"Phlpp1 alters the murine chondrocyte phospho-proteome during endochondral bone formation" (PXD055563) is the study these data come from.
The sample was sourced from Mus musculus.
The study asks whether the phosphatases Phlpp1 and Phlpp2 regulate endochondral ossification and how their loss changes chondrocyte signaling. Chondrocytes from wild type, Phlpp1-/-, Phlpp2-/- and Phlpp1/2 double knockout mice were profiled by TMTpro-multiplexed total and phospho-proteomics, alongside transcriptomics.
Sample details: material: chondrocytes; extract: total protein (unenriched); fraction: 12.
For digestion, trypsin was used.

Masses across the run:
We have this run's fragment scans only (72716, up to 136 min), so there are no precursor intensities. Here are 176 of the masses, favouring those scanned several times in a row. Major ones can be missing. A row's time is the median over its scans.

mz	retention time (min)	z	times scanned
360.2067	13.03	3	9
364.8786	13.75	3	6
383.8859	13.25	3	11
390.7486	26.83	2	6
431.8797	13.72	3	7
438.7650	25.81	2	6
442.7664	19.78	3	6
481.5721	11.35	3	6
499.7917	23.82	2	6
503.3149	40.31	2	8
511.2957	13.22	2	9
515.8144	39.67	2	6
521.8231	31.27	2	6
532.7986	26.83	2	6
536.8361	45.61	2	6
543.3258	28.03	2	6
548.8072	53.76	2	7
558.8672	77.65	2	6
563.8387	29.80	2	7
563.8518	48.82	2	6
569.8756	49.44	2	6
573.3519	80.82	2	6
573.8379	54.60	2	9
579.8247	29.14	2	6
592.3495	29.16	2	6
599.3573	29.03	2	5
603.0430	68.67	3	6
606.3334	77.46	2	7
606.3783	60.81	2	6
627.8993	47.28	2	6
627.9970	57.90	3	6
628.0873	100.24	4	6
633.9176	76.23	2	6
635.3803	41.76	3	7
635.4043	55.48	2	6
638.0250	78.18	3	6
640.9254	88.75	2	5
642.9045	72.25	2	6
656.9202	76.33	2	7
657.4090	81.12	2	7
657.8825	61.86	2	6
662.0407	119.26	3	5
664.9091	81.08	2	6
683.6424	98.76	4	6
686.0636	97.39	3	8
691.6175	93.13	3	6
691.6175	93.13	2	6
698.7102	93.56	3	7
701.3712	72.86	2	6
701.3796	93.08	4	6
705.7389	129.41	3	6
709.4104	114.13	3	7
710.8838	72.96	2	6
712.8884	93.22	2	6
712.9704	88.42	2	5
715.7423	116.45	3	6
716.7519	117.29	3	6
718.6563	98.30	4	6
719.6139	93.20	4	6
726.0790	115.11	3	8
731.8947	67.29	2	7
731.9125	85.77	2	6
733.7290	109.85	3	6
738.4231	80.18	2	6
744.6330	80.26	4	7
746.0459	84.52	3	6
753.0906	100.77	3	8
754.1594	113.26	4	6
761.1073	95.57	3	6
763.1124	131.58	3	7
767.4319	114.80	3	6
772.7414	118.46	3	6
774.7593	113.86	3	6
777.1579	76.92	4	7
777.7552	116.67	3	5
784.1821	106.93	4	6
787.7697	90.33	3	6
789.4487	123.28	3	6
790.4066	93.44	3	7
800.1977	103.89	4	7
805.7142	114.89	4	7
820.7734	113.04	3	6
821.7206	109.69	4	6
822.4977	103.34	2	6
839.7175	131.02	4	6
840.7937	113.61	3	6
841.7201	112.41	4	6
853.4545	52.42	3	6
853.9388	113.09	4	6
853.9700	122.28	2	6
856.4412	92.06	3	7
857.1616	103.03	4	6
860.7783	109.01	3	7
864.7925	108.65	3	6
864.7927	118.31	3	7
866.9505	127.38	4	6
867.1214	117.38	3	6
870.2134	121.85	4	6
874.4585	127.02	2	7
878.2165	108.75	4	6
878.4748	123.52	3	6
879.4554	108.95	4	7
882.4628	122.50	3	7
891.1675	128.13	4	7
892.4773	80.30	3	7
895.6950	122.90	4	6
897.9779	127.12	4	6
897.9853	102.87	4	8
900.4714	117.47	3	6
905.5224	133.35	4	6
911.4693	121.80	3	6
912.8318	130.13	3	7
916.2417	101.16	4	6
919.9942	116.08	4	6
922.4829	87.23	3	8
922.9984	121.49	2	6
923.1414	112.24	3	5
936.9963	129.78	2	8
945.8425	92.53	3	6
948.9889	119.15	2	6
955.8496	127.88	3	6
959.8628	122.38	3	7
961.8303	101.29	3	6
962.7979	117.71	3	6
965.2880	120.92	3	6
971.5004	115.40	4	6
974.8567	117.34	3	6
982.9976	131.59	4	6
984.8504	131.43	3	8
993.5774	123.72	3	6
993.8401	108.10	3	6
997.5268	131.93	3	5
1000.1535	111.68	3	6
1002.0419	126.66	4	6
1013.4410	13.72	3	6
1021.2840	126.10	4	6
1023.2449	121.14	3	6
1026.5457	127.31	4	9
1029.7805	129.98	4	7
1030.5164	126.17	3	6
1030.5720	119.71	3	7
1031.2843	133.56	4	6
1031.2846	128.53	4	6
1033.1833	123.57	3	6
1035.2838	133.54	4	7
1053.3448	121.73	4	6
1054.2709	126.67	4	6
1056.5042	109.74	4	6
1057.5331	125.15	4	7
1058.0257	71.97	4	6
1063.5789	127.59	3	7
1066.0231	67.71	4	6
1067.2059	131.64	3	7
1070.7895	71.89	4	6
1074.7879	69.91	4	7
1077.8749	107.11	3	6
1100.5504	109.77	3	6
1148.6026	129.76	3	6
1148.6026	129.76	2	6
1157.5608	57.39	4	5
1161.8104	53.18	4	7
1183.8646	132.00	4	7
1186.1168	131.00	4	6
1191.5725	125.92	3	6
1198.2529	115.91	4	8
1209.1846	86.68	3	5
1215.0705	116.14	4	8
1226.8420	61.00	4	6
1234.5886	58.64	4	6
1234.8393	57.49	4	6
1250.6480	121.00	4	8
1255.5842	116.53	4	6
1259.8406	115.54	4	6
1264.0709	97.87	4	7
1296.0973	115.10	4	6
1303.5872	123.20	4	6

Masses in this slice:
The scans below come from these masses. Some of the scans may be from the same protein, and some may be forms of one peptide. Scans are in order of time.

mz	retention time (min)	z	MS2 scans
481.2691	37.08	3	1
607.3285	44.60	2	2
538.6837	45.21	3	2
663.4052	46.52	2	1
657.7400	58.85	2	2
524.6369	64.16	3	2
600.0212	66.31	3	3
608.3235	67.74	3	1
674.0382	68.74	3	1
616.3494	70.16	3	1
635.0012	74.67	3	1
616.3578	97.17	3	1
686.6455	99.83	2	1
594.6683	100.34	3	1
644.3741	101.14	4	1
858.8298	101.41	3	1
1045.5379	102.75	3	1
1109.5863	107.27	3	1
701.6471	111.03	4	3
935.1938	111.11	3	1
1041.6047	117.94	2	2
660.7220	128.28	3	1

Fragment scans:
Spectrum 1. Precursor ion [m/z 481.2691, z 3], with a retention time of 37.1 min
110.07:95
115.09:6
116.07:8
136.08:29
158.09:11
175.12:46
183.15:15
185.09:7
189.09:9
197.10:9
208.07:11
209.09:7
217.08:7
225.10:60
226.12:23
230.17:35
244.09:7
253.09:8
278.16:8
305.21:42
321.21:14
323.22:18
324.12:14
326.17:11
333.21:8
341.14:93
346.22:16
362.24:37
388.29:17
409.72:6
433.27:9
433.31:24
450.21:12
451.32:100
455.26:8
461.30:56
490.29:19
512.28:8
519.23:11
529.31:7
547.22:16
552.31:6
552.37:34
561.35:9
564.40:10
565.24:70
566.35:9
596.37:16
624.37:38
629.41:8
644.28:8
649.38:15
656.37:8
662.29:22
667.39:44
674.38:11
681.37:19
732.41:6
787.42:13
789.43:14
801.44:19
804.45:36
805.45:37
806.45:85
Top candidate: (+304.21)-GVYHDDK(+304.21)
Estimated probability: 99%
Fragment matches: y1+ (451.32), immonium H (110.07), b2+ (461.30), whole tag (305.21), b3+ (624.37), b1+ (362.24), immonium Y (136.08), a2+ (433.31), y3+ (681.37), a3+ (596.37), y2+ (566.35), y4++ (409.72)

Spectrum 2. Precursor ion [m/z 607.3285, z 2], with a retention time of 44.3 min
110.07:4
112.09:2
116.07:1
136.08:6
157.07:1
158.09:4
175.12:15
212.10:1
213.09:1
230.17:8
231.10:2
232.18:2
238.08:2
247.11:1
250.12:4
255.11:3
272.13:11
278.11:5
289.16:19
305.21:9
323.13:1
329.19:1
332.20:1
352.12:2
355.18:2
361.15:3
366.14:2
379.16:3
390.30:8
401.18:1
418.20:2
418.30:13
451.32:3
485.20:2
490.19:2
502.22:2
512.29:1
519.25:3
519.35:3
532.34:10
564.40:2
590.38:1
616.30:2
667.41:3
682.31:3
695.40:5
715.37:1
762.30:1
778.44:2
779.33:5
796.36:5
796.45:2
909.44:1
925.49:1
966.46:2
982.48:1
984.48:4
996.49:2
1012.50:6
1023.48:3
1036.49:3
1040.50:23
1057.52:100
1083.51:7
Top candidate: (+304.21)-INYTENR
Estimated probability: 99%
Fragment matches: y2+ (289.16), y1+ (175.12), b1+ (418.30), y2-NH3+ (272.13), b2+ (532.34), whole tag (305.21), a1+ (390.30), immonium Y (136.08), b3+ (695.40), y6+ (796.36), y6-NH3+ (779.33), y1-NH3+ (158.09), y5+ (682.31), int NYT-H2O (361.15), a3+ (667.41), y4+ (519.25), int NYT (379.16), immonium R-NH3 (112.09), b4+ (796.45), y3+ (418.20), y4-NH3+ (502.22), b4-H2O+ (778.44), b5+ (925.49), y3-NH3+ (401.18)

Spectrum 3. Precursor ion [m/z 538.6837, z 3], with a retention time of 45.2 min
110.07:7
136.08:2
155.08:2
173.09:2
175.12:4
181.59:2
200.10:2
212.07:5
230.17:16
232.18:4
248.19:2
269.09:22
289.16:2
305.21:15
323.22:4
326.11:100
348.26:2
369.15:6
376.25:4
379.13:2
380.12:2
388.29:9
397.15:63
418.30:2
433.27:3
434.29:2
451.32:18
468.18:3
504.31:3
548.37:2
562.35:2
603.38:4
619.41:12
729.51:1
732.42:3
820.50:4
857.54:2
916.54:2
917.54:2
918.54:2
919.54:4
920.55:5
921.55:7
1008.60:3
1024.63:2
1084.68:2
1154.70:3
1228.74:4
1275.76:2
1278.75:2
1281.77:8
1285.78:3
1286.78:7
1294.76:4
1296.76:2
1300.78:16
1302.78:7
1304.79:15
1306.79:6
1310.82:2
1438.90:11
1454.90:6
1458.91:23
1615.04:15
Top candidate: unassigned

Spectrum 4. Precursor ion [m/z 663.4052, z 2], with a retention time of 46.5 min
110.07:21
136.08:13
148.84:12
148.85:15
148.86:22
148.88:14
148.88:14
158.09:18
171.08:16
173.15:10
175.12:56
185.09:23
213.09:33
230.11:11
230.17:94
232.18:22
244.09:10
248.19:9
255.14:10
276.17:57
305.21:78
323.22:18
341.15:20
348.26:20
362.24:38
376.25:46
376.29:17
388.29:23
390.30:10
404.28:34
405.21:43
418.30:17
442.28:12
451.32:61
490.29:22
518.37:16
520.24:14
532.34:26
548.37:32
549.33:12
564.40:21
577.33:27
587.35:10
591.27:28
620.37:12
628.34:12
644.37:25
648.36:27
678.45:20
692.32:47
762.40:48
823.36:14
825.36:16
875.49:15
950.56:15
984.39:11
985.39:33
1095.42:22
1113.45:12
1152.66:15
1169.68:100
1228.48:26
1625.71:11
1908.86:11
Top candidate: (+304.21)-ANSANLK(+304.21)
Estimated probability: 99%
Fragment matches: whole tag (305.21), y1+ (451.32), b5+ (762.40), b1+ (376.25), b4+ (648.36), b3+ (577.33), b2+ (490.29), y2+ (564.40), a1+ (348.26), y3+ (678.45), b6+ (875.49), y6+ (950.56), a4+ (620.37), a3+ (549.33)

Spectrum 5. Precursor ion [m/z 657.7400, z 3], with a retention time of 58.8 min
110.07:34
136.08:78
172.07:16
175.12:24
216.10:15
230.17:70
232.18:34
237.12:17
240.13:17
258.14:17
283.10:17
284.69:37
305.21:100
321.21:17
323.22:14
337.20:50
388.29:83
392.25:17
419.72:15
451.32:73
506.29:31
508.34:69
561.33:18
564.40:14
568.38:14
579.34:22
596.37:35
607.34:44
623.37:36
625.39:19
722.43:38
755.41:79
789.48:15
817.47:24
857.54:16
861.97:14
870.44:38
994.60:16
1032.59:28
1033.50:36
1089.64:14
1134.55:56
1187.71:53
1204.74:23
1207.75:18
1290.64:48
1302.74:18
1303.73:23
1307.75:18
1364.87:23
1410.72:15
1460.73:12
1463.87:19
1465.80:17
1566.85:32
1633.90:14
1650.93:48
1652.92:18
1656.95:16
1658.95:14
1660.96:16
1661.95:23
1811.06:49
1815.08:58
Top candidate: (+304.21)-SNTPIK(+304.21)VDGK(+304.21)
Estimated probability: 99%
Fragment matches: whole tag (305.21), y1+ (451.32), y2+ (508.34), b3+ (607.34), y4+ (722.43), y3+ (623.37), b2+ (506.29), b5+ (817.47), y7+ (1364.87), a3+ (579.34), b8+ (1463.87), b6++ (625.39), b1+ (392.25), int PIK(+304.21)VD (857.54), a5+ (789.48)

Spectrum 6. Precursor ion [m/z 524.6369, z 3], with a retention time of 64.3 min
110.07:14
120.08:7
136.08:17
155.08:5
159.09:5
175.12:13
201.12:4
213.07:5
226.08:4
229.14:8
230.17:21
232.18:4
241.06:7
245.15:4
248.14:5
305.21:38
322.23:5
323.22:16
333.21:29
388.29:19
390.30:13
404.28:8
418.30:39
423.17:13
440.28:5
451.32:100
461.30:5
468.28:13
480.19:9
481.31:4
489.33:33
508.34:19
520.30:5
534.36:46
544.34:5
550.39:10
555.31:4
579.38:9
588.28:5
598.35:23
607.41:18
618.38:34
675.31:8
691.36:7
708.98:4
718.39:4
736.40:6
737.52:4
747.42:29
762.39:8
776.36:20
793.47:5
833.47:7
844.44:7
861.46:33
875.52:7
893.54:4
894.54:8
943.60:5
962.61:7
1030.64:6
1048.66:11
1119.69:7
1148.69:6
Top candidate: (+304.21)-IAEENIM(+15.99)K(+304.21)
Estimated probability: 99%
Fragment matches: y1+ (451.32), y2-CH4SO+ (534.36), b1+ (418.30), whole tag (305.21), b3+ (618.38), b2+ (489.33), b5+ (861.46), b4+ (747.42), y2+ (598.35), a1+ (390.30), a5+ (833.47), b5-NH3+ (844.44)

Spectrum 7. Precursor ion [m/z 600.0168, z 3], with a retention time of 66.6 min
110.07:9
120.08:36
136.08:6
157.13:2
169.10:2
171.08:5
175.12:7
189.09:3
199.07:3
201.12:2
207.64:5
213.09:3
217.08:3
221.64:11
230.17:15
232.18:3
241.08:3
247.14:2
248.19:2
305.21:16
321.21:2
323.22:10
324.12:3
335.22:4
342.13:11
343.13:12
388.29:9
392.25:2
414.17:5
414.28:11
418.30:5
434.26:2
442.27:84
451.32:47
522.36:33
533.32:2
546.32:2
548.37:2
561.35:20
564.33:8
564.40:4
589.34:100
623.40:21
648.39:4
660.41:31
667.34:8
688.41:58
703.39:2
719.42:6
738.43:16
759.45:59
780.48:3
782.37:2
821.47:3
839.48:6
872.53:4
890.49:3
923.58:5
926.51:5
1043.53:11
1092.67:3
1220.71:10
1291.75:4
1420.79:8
Top candidate: (+304.21)-HFVALSTN(+0.98)TAK(+304.21)
Estimated probability: 99%
Fragment matches: b2+ (589.34), b1+ (442.27), b4+ (759.45), b3+ (688.41), y1+ (451.32), immonium F (120.08), y2+ (522.36), a3+ (660.41), y3+ (623.40), a2+ (561.35), whole tag (305.21), y4+ (738.43), b1++ (221.64), a1+ (414.28), immonium H (110.07), y5+ (839.48), y6+ (926.51), int ST-H2O (171.08), b5+ (872.53), int ST (189.09), int TN(+0.98) (217.08), int TN(+0.98)-H2O (199.07), y5-H2O+ (821.47), int LS (201.12), int FV (247.14)

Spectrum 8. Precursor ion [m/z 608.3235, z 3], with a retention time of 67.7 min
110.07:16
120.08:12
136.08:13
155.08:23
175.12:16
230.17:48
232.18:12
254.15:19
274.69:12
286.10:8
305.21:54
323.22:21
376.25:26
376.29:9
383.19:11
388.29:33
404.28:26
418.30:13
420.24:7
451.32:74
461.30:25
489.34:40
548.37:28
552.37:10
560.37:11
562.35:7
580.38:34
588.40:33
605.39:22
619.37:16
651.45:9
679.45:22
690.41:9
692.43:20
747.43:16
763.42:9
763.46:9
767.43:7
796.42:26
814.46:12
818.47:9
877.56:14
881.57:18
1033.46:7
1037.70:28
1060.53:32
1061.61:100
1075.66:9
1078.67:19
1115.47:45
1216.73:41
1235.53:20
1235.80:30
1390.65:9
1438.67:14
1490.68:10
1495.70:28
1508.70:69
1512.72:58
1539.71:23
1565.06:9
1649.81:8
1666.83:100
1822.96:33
Top candidate: (+304.21)-ISEEEELDTK(+304.21) plus a sodium ion in place of a proton (+21.982 Da), site not determined
Estimated probability: 35%
Fragment matches: y1+ (451.32), whole tag (305.21), precursor+ (1822.96), b1+ (418.30), y2+ (552.37), b4+ (763.42)

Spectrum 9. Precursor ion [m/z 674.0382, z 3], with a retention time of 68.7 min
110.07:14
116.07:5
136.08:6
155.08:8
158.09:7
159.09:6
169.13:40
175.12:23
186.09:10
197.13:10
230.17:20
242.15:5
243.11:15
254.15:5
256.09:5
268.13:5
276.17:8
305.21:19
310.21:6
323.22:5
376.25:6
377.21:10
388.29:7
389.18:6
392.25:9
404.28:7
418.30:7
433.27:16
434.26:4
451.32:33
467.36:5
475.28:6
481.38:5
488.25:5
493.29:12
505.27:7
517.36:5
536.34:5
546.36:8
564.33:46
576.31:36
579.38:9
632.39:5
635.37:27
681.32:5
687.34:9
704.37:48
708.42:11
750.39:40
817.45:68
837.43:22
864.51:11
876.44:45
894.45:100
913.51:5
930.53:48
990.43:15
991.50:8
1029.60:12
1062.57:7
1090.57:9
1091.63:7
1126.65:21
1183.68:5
Top candidate: (+304.21)-STAADSGPVLLQAQTTR
Estimated probability: 99%
Fragment matches: b7+ (894.45), y7+ (817.45), y6+ (704.37), y8+ (930.53), b3+ (564.33), b7-H2O+ (876.44), int PV-CO (169.13), b5+ (750.39), y5+ (576.31), b4+ (635.37), y1+ (175.12), b6+ (837.43), y10+ (1126.65), whole tag (305.21), b2+ (493.29), y9+ (1029.60), int PV (197.13), y3+ (377.21), b1+ (392.25), y6-NH3+ (687.34), b9+ (1090.57), b8+ (991.50), int GP (155.08), y2+ (276.17), y4+ (505.27), y1-NH3+ (158.09), a9+ (1062.57), int PVL (310.21), b2-H2O+ (475.28), a3+ (536.34), int LQ (242.15), int GPV (254.15), y4-NH3+ (488.25), y8-NH3+ (913.51), y11+ (1183.68)

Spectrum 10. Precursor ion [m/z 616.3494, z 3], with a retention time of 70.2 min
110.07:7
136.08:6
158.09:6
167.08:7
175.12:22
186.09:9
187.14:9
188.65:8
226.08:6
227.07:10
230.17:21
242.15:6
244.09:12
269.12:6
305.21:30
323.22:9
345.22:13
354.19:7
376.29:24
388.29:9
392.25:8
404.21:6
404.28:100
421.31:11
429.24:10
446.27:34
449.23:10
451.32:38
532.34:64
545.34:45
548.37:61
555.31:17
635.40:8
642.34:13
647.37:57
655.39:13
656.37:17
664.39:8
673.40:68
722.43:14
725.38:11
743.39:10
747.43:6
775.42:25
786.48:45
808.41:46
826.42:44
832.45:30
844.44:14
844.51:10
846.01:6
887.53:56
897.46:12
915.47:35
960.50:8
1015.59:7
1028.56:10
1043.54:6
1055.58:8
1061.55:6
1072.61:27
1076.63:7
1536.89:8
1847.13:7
Top candidate: (+304.21)-VQDQGQTLQVTGLR
Estimated probability: 99%
Fragment matches: b1+ (404.28), y6+ (673.40), b2+ (532.34), b3+ (647.37), y8+ (887.53), y7+ (786.48), y5+ (545.34), y4+ (446.27), whole tag (305.21), b5+ (832.45), y10+ (1072.61), b4+ (775.42), a1+ (376.29), y1+ (175.12), y6-NH3+ (656.37), y6-H2O+ (655.39), y3+ (345.22), int QD (244.09), y4-NH3+ (429.24), int QG (186.09), b6+ (960.50), y10-NH3+ (1055.58), y9+ (1015.59), a4+ (747.43), y1-NH3+ (158.09), b7-H2O+ (1043.54), int LQ (242.15), b7+ (1061.55)

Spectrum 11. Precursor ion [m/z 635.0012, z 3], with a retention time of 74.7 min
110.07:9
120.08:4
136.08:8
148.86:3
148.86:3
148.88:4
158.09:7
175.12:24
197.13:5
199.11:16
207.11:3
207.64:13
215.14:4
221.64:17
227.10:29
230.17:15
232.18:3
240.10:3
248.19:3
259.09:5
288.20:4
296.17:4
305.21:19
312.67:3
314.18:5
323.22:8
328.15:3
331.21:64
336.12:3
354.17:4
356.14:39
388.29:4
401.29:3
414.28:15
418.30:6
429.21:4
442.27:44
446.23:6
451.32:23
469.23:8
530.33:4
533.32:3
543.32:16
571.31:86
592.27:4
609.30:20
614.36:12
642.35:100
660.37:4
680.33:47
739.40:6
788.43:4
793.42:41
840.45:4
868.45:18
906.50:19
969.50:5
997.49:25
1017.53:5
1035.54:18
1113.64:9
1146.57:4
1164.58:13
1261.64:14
Top candidate: (+304.21)-HEAPEELLAYDGVR
Estimated probability: 99%
Fragment matches: b3+ (642.35), b2+ (571.31), y3+ (331.21), y6+ (680.33), b1+ (442.27), y7+ (793.42), int PEE (356.14), int PE (227.10), b6+ (997.49), y1+ (175.12), y5+ (609.30), whole tag (305.21), y8+ (906.50), y9+ (1035.54), b5+ (868.45), b1++ (221.64), int PE-CO (199.11), a2+ (543.32), a1+ (414.28), y11+ (1261.64), y10+ (1164.58), a3+ (614.36), immonium H (110.07), int PEEL (469.23), immonium Y (136.08), y1-NH3+ (158.09), b4+ (739.40), y4+ (446.23), int EE (259.09), y3-NH3+ (314.18), a6+ (969.50), y9-H2O+ (1017.53), y10-H2O+ (1146.57), y5-NH3+ (592.27), a5+ (840.45), y4-NH3+ (429.21), b3-H2O++ (312.67), int YDG (336.12)

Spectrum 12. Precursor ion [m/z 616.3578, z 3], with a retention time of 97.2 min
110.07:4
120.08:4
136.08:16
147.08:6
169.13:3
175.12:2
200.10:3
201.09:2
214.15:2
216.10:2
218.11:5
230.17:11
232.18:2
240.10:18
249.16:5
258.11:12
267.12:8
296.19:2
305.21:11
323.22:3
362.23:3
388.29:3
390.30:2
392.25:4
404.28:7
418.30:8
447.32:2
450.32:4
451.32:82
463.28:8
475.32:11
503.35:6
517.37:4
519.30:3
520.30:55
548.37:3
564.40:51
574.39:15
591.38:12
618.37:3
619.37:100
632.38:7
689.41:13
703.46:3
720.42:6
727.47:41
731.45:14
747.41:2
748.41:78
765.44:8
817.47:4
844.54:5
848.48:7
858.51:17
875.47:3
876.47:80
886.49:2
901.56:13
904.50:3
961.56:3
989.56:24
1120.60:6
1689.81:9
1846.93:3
Top candidate: (+304.21)-SAGVEQLMYIK(+304.21)
Estimated probability: 99%
Fragment matches: b4+ (619.37), y1+ (451.32), b6+ (876.47), b5+ (748.41), b3+ (520.30), y2+ (564.40), y3+ (727.47), b7+ (989.56), int EQ-H2O (240.10), y4+ (858.51), immonium Y (136.08), int EQ (258.11), a4+ (591.38), whole tag (305.21), b2+ (463.28), a6+ (848.48), a5+ (720.42), b8+ (1120.60), b1+ (392.25), a7+ (961.56)

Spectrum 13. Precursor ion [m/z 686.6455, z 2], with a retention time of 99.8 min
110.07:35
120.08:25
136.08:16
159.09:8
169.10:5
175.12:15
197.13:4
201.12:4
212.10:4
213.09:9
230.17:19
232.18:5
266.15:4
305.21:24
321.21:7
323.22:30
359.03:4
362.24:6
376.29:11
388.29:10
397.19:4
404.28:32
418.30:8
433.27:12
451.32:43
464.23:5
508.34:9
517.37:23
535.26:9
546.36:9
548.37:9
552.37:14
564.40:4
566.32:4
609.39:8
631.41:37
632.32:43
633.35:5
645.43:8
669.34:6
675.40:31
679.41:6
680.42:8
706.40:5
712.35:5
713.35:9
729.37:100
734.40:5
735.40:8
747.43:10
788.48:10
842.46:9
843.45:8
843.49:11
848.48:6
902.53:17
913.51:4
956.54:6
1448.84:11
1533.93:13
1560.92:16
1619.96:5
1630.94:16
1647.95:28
Top candidate: unidentified

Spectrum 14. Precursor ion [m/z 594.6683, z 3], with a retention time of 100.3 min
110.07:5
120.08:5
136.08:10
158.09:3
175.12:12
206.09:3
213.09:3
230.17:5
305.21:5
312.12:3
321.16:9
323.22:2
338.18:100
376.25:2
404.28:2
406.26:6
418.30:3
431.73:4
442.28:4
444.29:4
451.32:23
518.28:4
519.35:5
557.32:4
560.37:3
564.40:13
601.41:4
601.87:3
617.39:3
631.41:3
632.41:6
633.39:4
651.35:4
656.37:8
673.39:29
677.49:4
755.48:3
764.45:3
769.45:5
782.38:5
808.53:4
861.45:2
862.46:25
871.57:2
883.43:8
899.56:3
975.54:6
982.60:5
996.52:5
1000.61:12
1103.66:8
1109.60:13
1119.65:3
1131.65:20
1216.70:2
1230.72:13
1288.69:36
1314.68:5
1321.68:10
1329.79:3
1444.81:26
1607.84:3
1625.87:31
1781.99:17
Top candidate: (+304.21)-RPDLLTMVVDYR
Estimated probability: 99%
Fragment matches: y2+ (338.18), b3+ (673.39), b10+ (1444.81), b7+ (1131.65), precursor+ (1781.99), y9+ (1109.60), b8+ (1230.72), y1+ (175.12), b6+ (1000.61), y11+ (1321.68), immonium Y (136.08), y2-NH3+ (321.16), y7+ (883.43), b3-NH3+ (656.37), a7+ (1103.66), y6+ (782.38), b4-NH3+ (769.45), b6-H2O+ (982.60), whole tag (305.21), y8+ (996.52), y5+ (651.35), b7-H2O++ (557.32), b9+ (1329.79), y1-NH3+ (158.09), int PD (213.09), b5+ (899.56), a5+ (871.57)
Apparently also in the isolation window: (+304.21)-TLNNDIMLIK(+304.21), charge 3, m/z 595.03; its peaks: y1+ (451.32), b2+ (519.35), y2+ (564.40), b3+ (633.39), y3+ (677.49), y4+ (808.53), b5+ (862.46), b6+ (975.54)

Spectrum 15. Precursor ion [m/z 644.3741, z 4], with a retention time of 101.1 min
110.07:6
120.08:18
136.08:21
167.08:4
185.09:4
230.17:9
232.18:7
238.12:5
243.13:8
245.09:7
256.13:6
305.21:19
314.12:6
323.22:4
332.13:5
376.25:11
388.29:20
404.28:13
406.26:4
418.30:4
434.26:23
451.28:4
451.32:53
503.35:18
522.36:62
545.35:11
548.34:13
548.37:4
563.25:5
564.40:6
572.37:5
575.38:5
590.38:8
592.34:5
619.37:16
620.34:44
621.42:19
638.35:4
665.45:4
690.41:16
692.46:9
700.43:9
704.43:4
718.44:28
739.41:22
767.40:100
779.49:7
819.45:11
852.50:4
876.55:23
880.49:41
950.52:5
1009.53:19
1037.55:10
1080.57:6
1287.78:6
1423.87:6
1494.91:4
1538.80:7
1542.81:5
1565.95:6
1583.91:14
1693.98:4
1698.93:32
Top candidate: (+304.21)-EWFLEAAK(+304.21)DPSAVAK(+304.21)
Estimated probability: 99%
Fragment matches: b3+ (767.40), y2+ (522.36), y1+ (451.32), b2+ (620.34), b4+ (880.49), b9+ (1698.93), b1+ (434.26), y6+ (876.55), a3+ (739.41), whole tag (305.21), b5+ (1009.53), y3+ (621.42), immonium F (120.08), int AAK(+304.21)D (690.41), int AK(+304.21)D (619.37), b8+ (1583.91), int K(+304.21)D (548.34), y4+ (692.46), int LE (243.13), y5+ (779.49), y10+ (1565.95), int PSA (256.13), b6+ (1080.57), y8+ (1423.87), int AAK(+304.21) (575.38), a2+ (592.34), int PSA-H2O (238.12), int PS-H2O (167.08), y9+ (1494.91), int PS (185.09), int EAAK(+304.21) (704.43), a4+ (852.50), a1+ (406.26)

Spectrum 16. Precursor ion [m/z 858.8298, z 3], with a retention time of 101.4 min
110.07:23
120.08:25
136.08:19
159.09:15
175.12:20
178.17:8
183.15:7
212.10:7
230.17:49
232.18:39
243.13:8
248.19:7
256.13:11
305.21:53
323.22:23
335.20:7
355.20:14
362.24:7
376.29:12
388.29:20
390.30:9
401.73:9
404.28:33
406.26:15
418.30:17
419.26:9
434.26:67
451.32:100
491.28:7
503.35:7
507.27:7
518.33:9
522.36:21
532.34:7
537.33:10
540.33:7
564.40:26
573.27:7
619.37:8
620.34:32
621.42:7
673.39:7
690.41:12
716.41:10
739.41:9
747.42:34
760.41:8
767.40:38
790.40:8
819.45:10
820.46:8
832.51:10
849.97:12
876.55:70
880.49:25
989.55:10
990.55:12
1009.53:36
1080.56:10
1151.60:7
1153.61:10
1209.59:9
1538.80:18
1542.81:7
The same neutral mass as scan 15, at another charge and at about the same time. Shared peaks include that scan's b3+, b4+, b5+, b6+, y1+, y2+, y3+ and y6+.
Top candidate: (+304.21)-EWFLEAAK(+304.21)DPSAVAK(+304.21)
Estimated probability: 99%
Fragment matches: y1+ (451.32), y6+ (876.55), b1+ (434.26), whole tag (305.21), b3+ (767.40), b5+ (1009.53), b2+ (620.34), immonium F (120.08), b4+ (880.49), y2+ (522.36), a1+ (406.26), immonium W (159.09), int PSAV (355.20), b9++ (849.97), int AAK(+304.21)D (690.41), int PSA (256.13), b6+ (1080.56), a3+ (739.41), int LE (243.13), int AK(+304.21)D (619.37), b7+ (1151.60), y3+ (621.42)

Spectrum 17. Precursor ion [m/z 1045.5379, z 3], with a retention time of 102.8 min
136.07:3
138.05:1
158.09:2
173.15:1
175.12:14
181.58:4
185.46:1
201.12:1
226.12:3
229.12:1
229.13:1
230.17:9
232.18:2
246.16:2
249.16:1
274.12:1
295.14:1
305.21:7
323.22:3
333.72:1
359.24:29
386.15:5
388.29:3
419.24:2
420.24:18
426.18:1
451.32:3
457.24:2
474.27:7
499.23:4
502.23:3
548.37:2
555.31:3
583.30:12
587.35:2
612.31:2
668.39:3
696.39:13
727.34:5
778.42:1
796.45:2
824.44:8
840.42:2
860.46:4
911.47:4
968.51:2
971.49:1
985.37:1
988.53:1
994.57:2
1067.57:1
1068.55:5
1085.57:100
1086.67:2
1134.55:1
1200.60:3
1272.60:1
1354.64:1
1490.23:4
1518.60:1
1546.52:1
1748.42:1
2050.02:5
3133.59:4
Top candidate: (+304.21)-DYIQSTMETEK(+304.21)DPQC(+57.02)LLDLAR
Estimated probability: 99%
Fragment matches: y9+ (1085.57), y3+ (359.24), b1+ (420.24), y1+ (175.12), b3+ (696.39), b2+ (583.30), b4+ (824.44), whole tag (305.21), y4+ (474.27), b12+ (2050.02), y9-NH3+ (1068.55), int PQC(+57.02)LLD (727.34), int PQC(+57.02) (386.15), y7+ (860.46), int PQC(+57.02)L (499.23), b5+ (911.47), a2+ (555.31), y10+ (1200.60), immonium Y (136.07), a3+ (668.39), int PQ (226.12), int C(+57.02)LLD (502.23), y5+ (587.35), a4+ (796.45), y2+ (246.16), y1-NH3+ (158.09), int PQC(+57.02)LL (612.31), y4-NH3+ (457.24), b8+ (1272.60), int TEK(+304.21)D (778.42), y8-NH3+ (971.49), int LD (229.12), y8+ (988.53), y9-H2O+ (1067.57), int LD-CO (201.12), int C(+57.02)L (274.12), y2-NH3+ (229.13)

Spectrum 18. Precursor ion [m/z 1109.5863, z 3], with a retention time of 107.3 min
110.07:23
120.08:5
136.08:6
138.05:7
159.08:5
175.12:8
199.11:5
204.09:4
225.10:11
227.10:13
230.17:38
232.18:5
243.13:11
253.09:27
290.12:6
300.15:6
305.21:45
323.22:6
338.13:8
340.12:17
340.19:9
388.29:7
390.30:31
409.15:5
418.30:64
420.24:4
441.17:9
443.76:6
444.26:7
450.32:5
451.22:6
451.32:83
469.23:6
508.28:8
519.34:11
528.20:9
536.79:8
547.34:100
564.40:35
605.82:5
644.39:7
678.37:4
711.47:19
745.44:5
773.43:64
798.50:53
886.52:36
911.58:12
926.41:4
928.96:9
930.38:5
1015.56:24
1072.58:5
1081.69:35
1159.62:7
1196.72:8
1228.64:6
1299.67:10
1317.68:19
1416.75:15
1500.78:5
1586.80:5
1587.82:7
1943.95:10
Top candidate: (+304.21)-IEPELEGSSAVTSHDSSTNGLISFIK(+304.21)
Estimated probability: 99%
Fragment matches: b2+ (547.34), y1+ (451.32), b1+ (418.30), b4+ (773.43), y4+ (798.50), whole tag (305.21), b5+ (886.52), y7+ (1081.69), y2+ (564.40), a1+ (390.30), int HD (253.09), b6+ (1015.56), immonium H (110.07), b10+ (1317.68), y3+ (711.47), int SHD (340.12), b11+ (1416.75), int EP (227.10), y5+ (911.58), int SH (225.10), int EL (243.13), a2+ (519.34), b10-H2O+ (1299.67), b16+ (1943.95), int PEL (340.19), int TSHD (441.17), b15++ (928.96), b8+ (1159.62), b3+ (644.39), int LEG (300.15), b9-H2O+ (1228.64), int EPEL (469.23), immonium F (120.08), int EP-CO (199.11), a4+ (745.44), b7+ (1072.58), int SA (159.08)

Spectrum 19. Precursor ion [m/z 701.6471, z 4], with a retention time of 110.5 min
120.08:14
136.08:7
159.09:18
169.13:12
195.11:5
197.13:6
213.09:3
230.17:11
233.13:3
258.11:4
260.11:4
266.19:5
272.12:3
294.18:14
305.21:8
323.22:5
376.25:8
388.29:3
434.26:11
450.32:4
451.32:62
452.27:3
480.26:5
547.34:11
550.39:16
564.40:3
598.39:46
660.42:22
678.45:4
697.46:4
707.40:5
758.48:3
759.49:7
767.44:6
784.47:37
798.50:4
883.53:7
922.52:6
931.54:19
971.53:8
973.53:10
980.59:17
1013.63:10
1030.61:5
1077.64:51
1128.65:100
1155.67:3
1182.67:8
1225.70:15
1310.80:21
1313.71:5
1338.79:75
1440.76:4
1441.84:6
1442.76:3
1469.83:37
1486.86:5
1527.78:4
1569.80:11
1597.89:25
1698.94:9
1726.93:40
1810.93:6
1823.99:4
Top candidate: (+304.21)-EFK(+304.21)DPLMQEPPVWFK(+304.21)
Estimated probability: 99%
Fragment matches: b4+ (1128.65), b6+ (1338.79), y1+ (451.32), y6+ (1077.64), y2+ (598.39), b9+ (1726.93), y3+ (784.47), b7+ (1469.83), b8+ (1597.89), a6+ (1310.80), immonium W (159.09), y5+ (980.59), b5+ (1225.70), immonium F (120.08), int PPV (294.18), int PV-CO (169.13), b1+ (434.26), b3+ (1013.63), a9+ (1698.94), whole tag (305.21), y4+ (883.53), y3-NH3+ (767.44), int PV (197.13), a7+ (1441.84), int PPVW (480.26), int PP (195.11), int QE (258.11), int MQ (260.11), b10+ (1823.99), int DP (213.09), int K(+304.21)DPL (758.48)

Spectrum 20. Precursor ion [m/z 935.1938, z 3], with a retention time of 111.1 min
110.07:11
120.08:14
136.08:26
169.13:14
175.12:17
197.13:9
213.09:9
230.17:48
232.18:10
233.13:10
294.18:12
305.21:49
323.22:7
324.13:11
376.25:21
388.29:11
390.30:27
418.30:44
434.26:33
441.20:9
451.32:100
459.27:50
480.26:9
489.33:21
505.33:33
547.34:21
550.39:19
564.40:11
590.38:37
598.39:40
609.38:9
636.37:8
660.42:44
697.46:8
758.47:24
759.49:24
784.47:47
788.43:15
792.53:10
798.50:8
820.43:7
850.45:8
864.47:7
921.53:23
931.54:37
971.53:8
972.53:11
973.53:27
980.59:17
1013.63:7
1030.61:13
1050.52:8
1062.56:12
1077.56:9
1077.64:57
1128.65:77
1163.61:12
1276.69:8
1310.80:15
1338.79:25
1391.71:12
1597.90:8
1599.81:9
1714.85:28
The same neutral mass as scan 19, in a different charge state. Shared peaks include that scan's b4+, b6+, b8+, y1+, y2+, y3+, y5+ and y6+.
Top candidate: (+304.21)-EFK(+304.21)DPLMQEPPVWFK(+304.21)
Estimated probability: 99%
Fragment matches: y1+ (451.32), b4+ (1128.65), y6+ (1077.64), whole tag (305.21), y3+ (784.47), y2+ (598.39), b1+ (434.26), b6+ (1338.79), int K(+304.21)DPL (758.47), y5+ (980.59), a6+ (1310.80), immonium F (120.08), int PPV (294.18), int PPVW (480.26), b8+ (1597.90), b3+ (1013.63)
Apparently also in the isolation window: (+304.21)-EILVGDVGQTVDDPYTTFVK(+304.21), charge 3, m/z 935.51; its peaks: b2+ (547.34), y2+ (550.39), b3+ (660.42), y3+ (697.46), b4+ (759.49), y4+ (798.50), b6+ (931.54), b7+ (1030.61)

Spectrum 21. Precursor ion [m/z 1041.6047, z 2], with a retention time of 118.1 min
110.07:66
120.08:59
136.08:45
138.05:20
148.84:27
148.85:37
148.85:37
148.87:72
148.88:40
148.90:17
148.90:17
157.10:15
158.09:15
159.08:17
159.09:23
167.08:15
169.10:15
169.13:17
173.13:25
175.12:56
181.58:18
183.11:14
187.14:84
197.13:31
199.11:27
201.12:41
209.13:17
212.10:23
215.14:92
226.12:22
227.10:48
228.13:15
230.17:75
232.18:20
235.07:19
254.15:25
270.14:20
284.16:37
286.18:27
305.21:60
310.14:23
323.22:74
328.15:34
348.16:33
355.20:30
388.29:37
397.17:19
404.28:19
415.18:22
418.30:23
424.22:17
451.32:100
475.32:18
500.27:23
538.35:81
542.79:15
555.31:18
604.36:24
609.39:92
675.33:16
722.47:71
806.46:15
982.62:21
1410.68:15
Top candidate: TLASLSPETSLFIIASK(+304.21)
Estimated probability: 90%
Fragment matches: y1+ (451.32), b2+ (215.14), y3+ (609.39), a2+ (187.14), y2+ (538.35), y4+ (722.47), whole tag (305.21), immonium F (120.08), int PET (328.15), b2-H2O+ (197.13), b4-H2O+ (355.20), b3+ (286.18), int PET-H2O (310.14), int SPET (415.18), y6+ (982.62), b6-H2O+ (555.31), int PETSLF (675.33)

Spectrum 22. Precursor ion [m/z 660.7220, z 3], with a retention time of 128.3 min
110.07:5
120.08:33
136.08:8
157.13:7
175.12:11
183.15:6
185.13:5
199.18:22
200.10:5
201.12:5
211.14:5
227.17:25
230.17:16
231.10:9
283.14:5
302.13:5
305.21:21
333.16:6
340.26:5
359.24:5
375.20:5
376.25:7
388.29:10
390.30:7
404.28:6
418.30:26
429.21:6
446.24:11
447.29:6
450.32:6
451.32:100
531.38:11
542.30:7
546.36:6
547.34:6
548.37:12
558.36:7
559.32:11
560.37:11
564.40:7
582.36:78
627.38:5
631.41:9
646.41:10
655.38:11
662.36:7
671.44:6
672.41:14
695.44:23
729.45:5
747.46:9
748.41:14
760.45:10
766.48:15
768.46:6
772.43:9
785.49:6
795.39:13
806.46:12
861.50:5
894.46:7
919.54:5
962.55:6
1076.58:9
Top candidate: ILLANFLAQTEALMK(+304.21)
Estimated probability: 99%
Fragment matches: y1+ (451.32), y2+ (582.36), immonium F (120.08), b2+ (227.17), y3+ (695.44), a2+ (199.18), whole tag (305.21), y4+ (766.48), b6+ (672.41), b6-NH3+ (655.38), int LANF (446.24), int TE (231.10), int LA-CO (157.13), b7-NH3+ (768.46), int ANF (333.16), b7+ (785.49), b3+ (340.26), int LA (185.13), int TEA (302.13), int AQ (200.10), int NFL (375.20)

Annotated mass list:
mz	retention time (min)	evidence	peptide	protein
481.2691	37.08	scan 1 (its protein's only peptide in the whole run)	(+304.21)-GVYHDDK(+304.21)	Gxylt2 (or a close relative) (rests on one peptide)
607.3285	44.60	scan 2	(+304.21)-INYTENR	Gpi
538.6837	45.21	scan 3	no label	-
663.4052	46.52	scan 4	(+304.21)-ANSANLK(+304.21)	Gpi
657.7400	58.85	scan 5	(+304.21)-SNTPIK(+304.21)VDGK(+304.21)	Gpi
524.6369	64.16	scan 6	(+304.21)-IAEENIM(+15.99)K(+304.21)	Fam50a
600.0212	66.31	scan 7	(+304.21)-HFVALSTN(+0.98)TAK(+304.21)	Gpi
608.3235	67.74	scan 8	(+304.21)-ISEEEELDTK(+304.21) with a sodium ion in place of a proton (+21.982 Da) (unlocalised) (only a guess)	Pea15, if the peptide is right
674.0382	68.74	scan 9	(+304.21)-STAADSGPVLLQAQTTR	Tbl3
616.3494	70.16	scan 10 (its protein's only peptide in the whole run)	(+304.21)-VQDQGQTLQVTGLR	Aldh16a1 (rests on one peptide)
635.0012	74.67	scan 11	(+304.21)-HEAPEELLAYDGVR	Tbl3
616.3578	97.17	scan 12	(+304.21)-SAGVEQLMYIK(+304.21)	Fam50a
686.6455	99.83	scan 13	no label	-
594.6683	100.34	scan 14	(+304.21)-RPDLLTMVVDYR	Pea15
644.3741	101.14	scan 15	(+304.21)-EWFLEAAK(+304.21)DPSAVAK(+304.21)	Gpi
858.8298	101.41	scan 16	(+304.21)-EWFLEAAK(+304.21)DPSAVAK(+304.21)	Gpi
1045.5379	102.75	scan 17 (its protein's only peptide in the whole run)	(+304.21)-DYIQSTMETEK(+304.21)DPQC(+57.02)LLDLAR	Tp53rkb (rests on one peptide)
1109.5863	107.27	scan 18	(+304.21)-IEPELEGSSAVTSHDSSTNGLISFIK(+304.21)	Gpi
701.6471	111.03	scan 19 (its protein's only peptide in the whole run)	(+304.21)-EFK(+304.21)DPLMQEPPVWFK(+304.21)	Tmem97 (rests on one peptide)
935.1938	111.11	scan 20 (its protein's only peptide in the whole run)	(+304.21)-EFK(+304.21)DPLMQEPPVWFK(+304.21)	Tmem97 (rests on one peptide)
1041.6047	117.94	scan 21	TLASLSPETSLFIIASK(+304.21)	Gpi
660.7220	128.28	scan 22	ILLANFLAQTEALMK(+304.21)	Gpi

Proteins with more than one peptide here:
- Scans 2, 4, 5, 7, 15, 16, 18, 21 and 22: 8 peptides of Glucose-6-phosphate isomerase (Gpi, P06745). These scans cover residues 19-25, 90-96, 107-116, 195-211, 227-252, 424-438 and 525-550 of its 558 residues.
- Scans 6 and 12: 2 peptides of Protein FAM50A (Fam50a, Q9WV03). These scans cover residues 35-42 and 243-253 of its 339 residues.
- Scans 9 and 11: 2 peptides of Transducin beta-like protein 3 (Tbl3, Q8C4J7). These scans cover residues 459-475 and 741-754 of its 801 residues.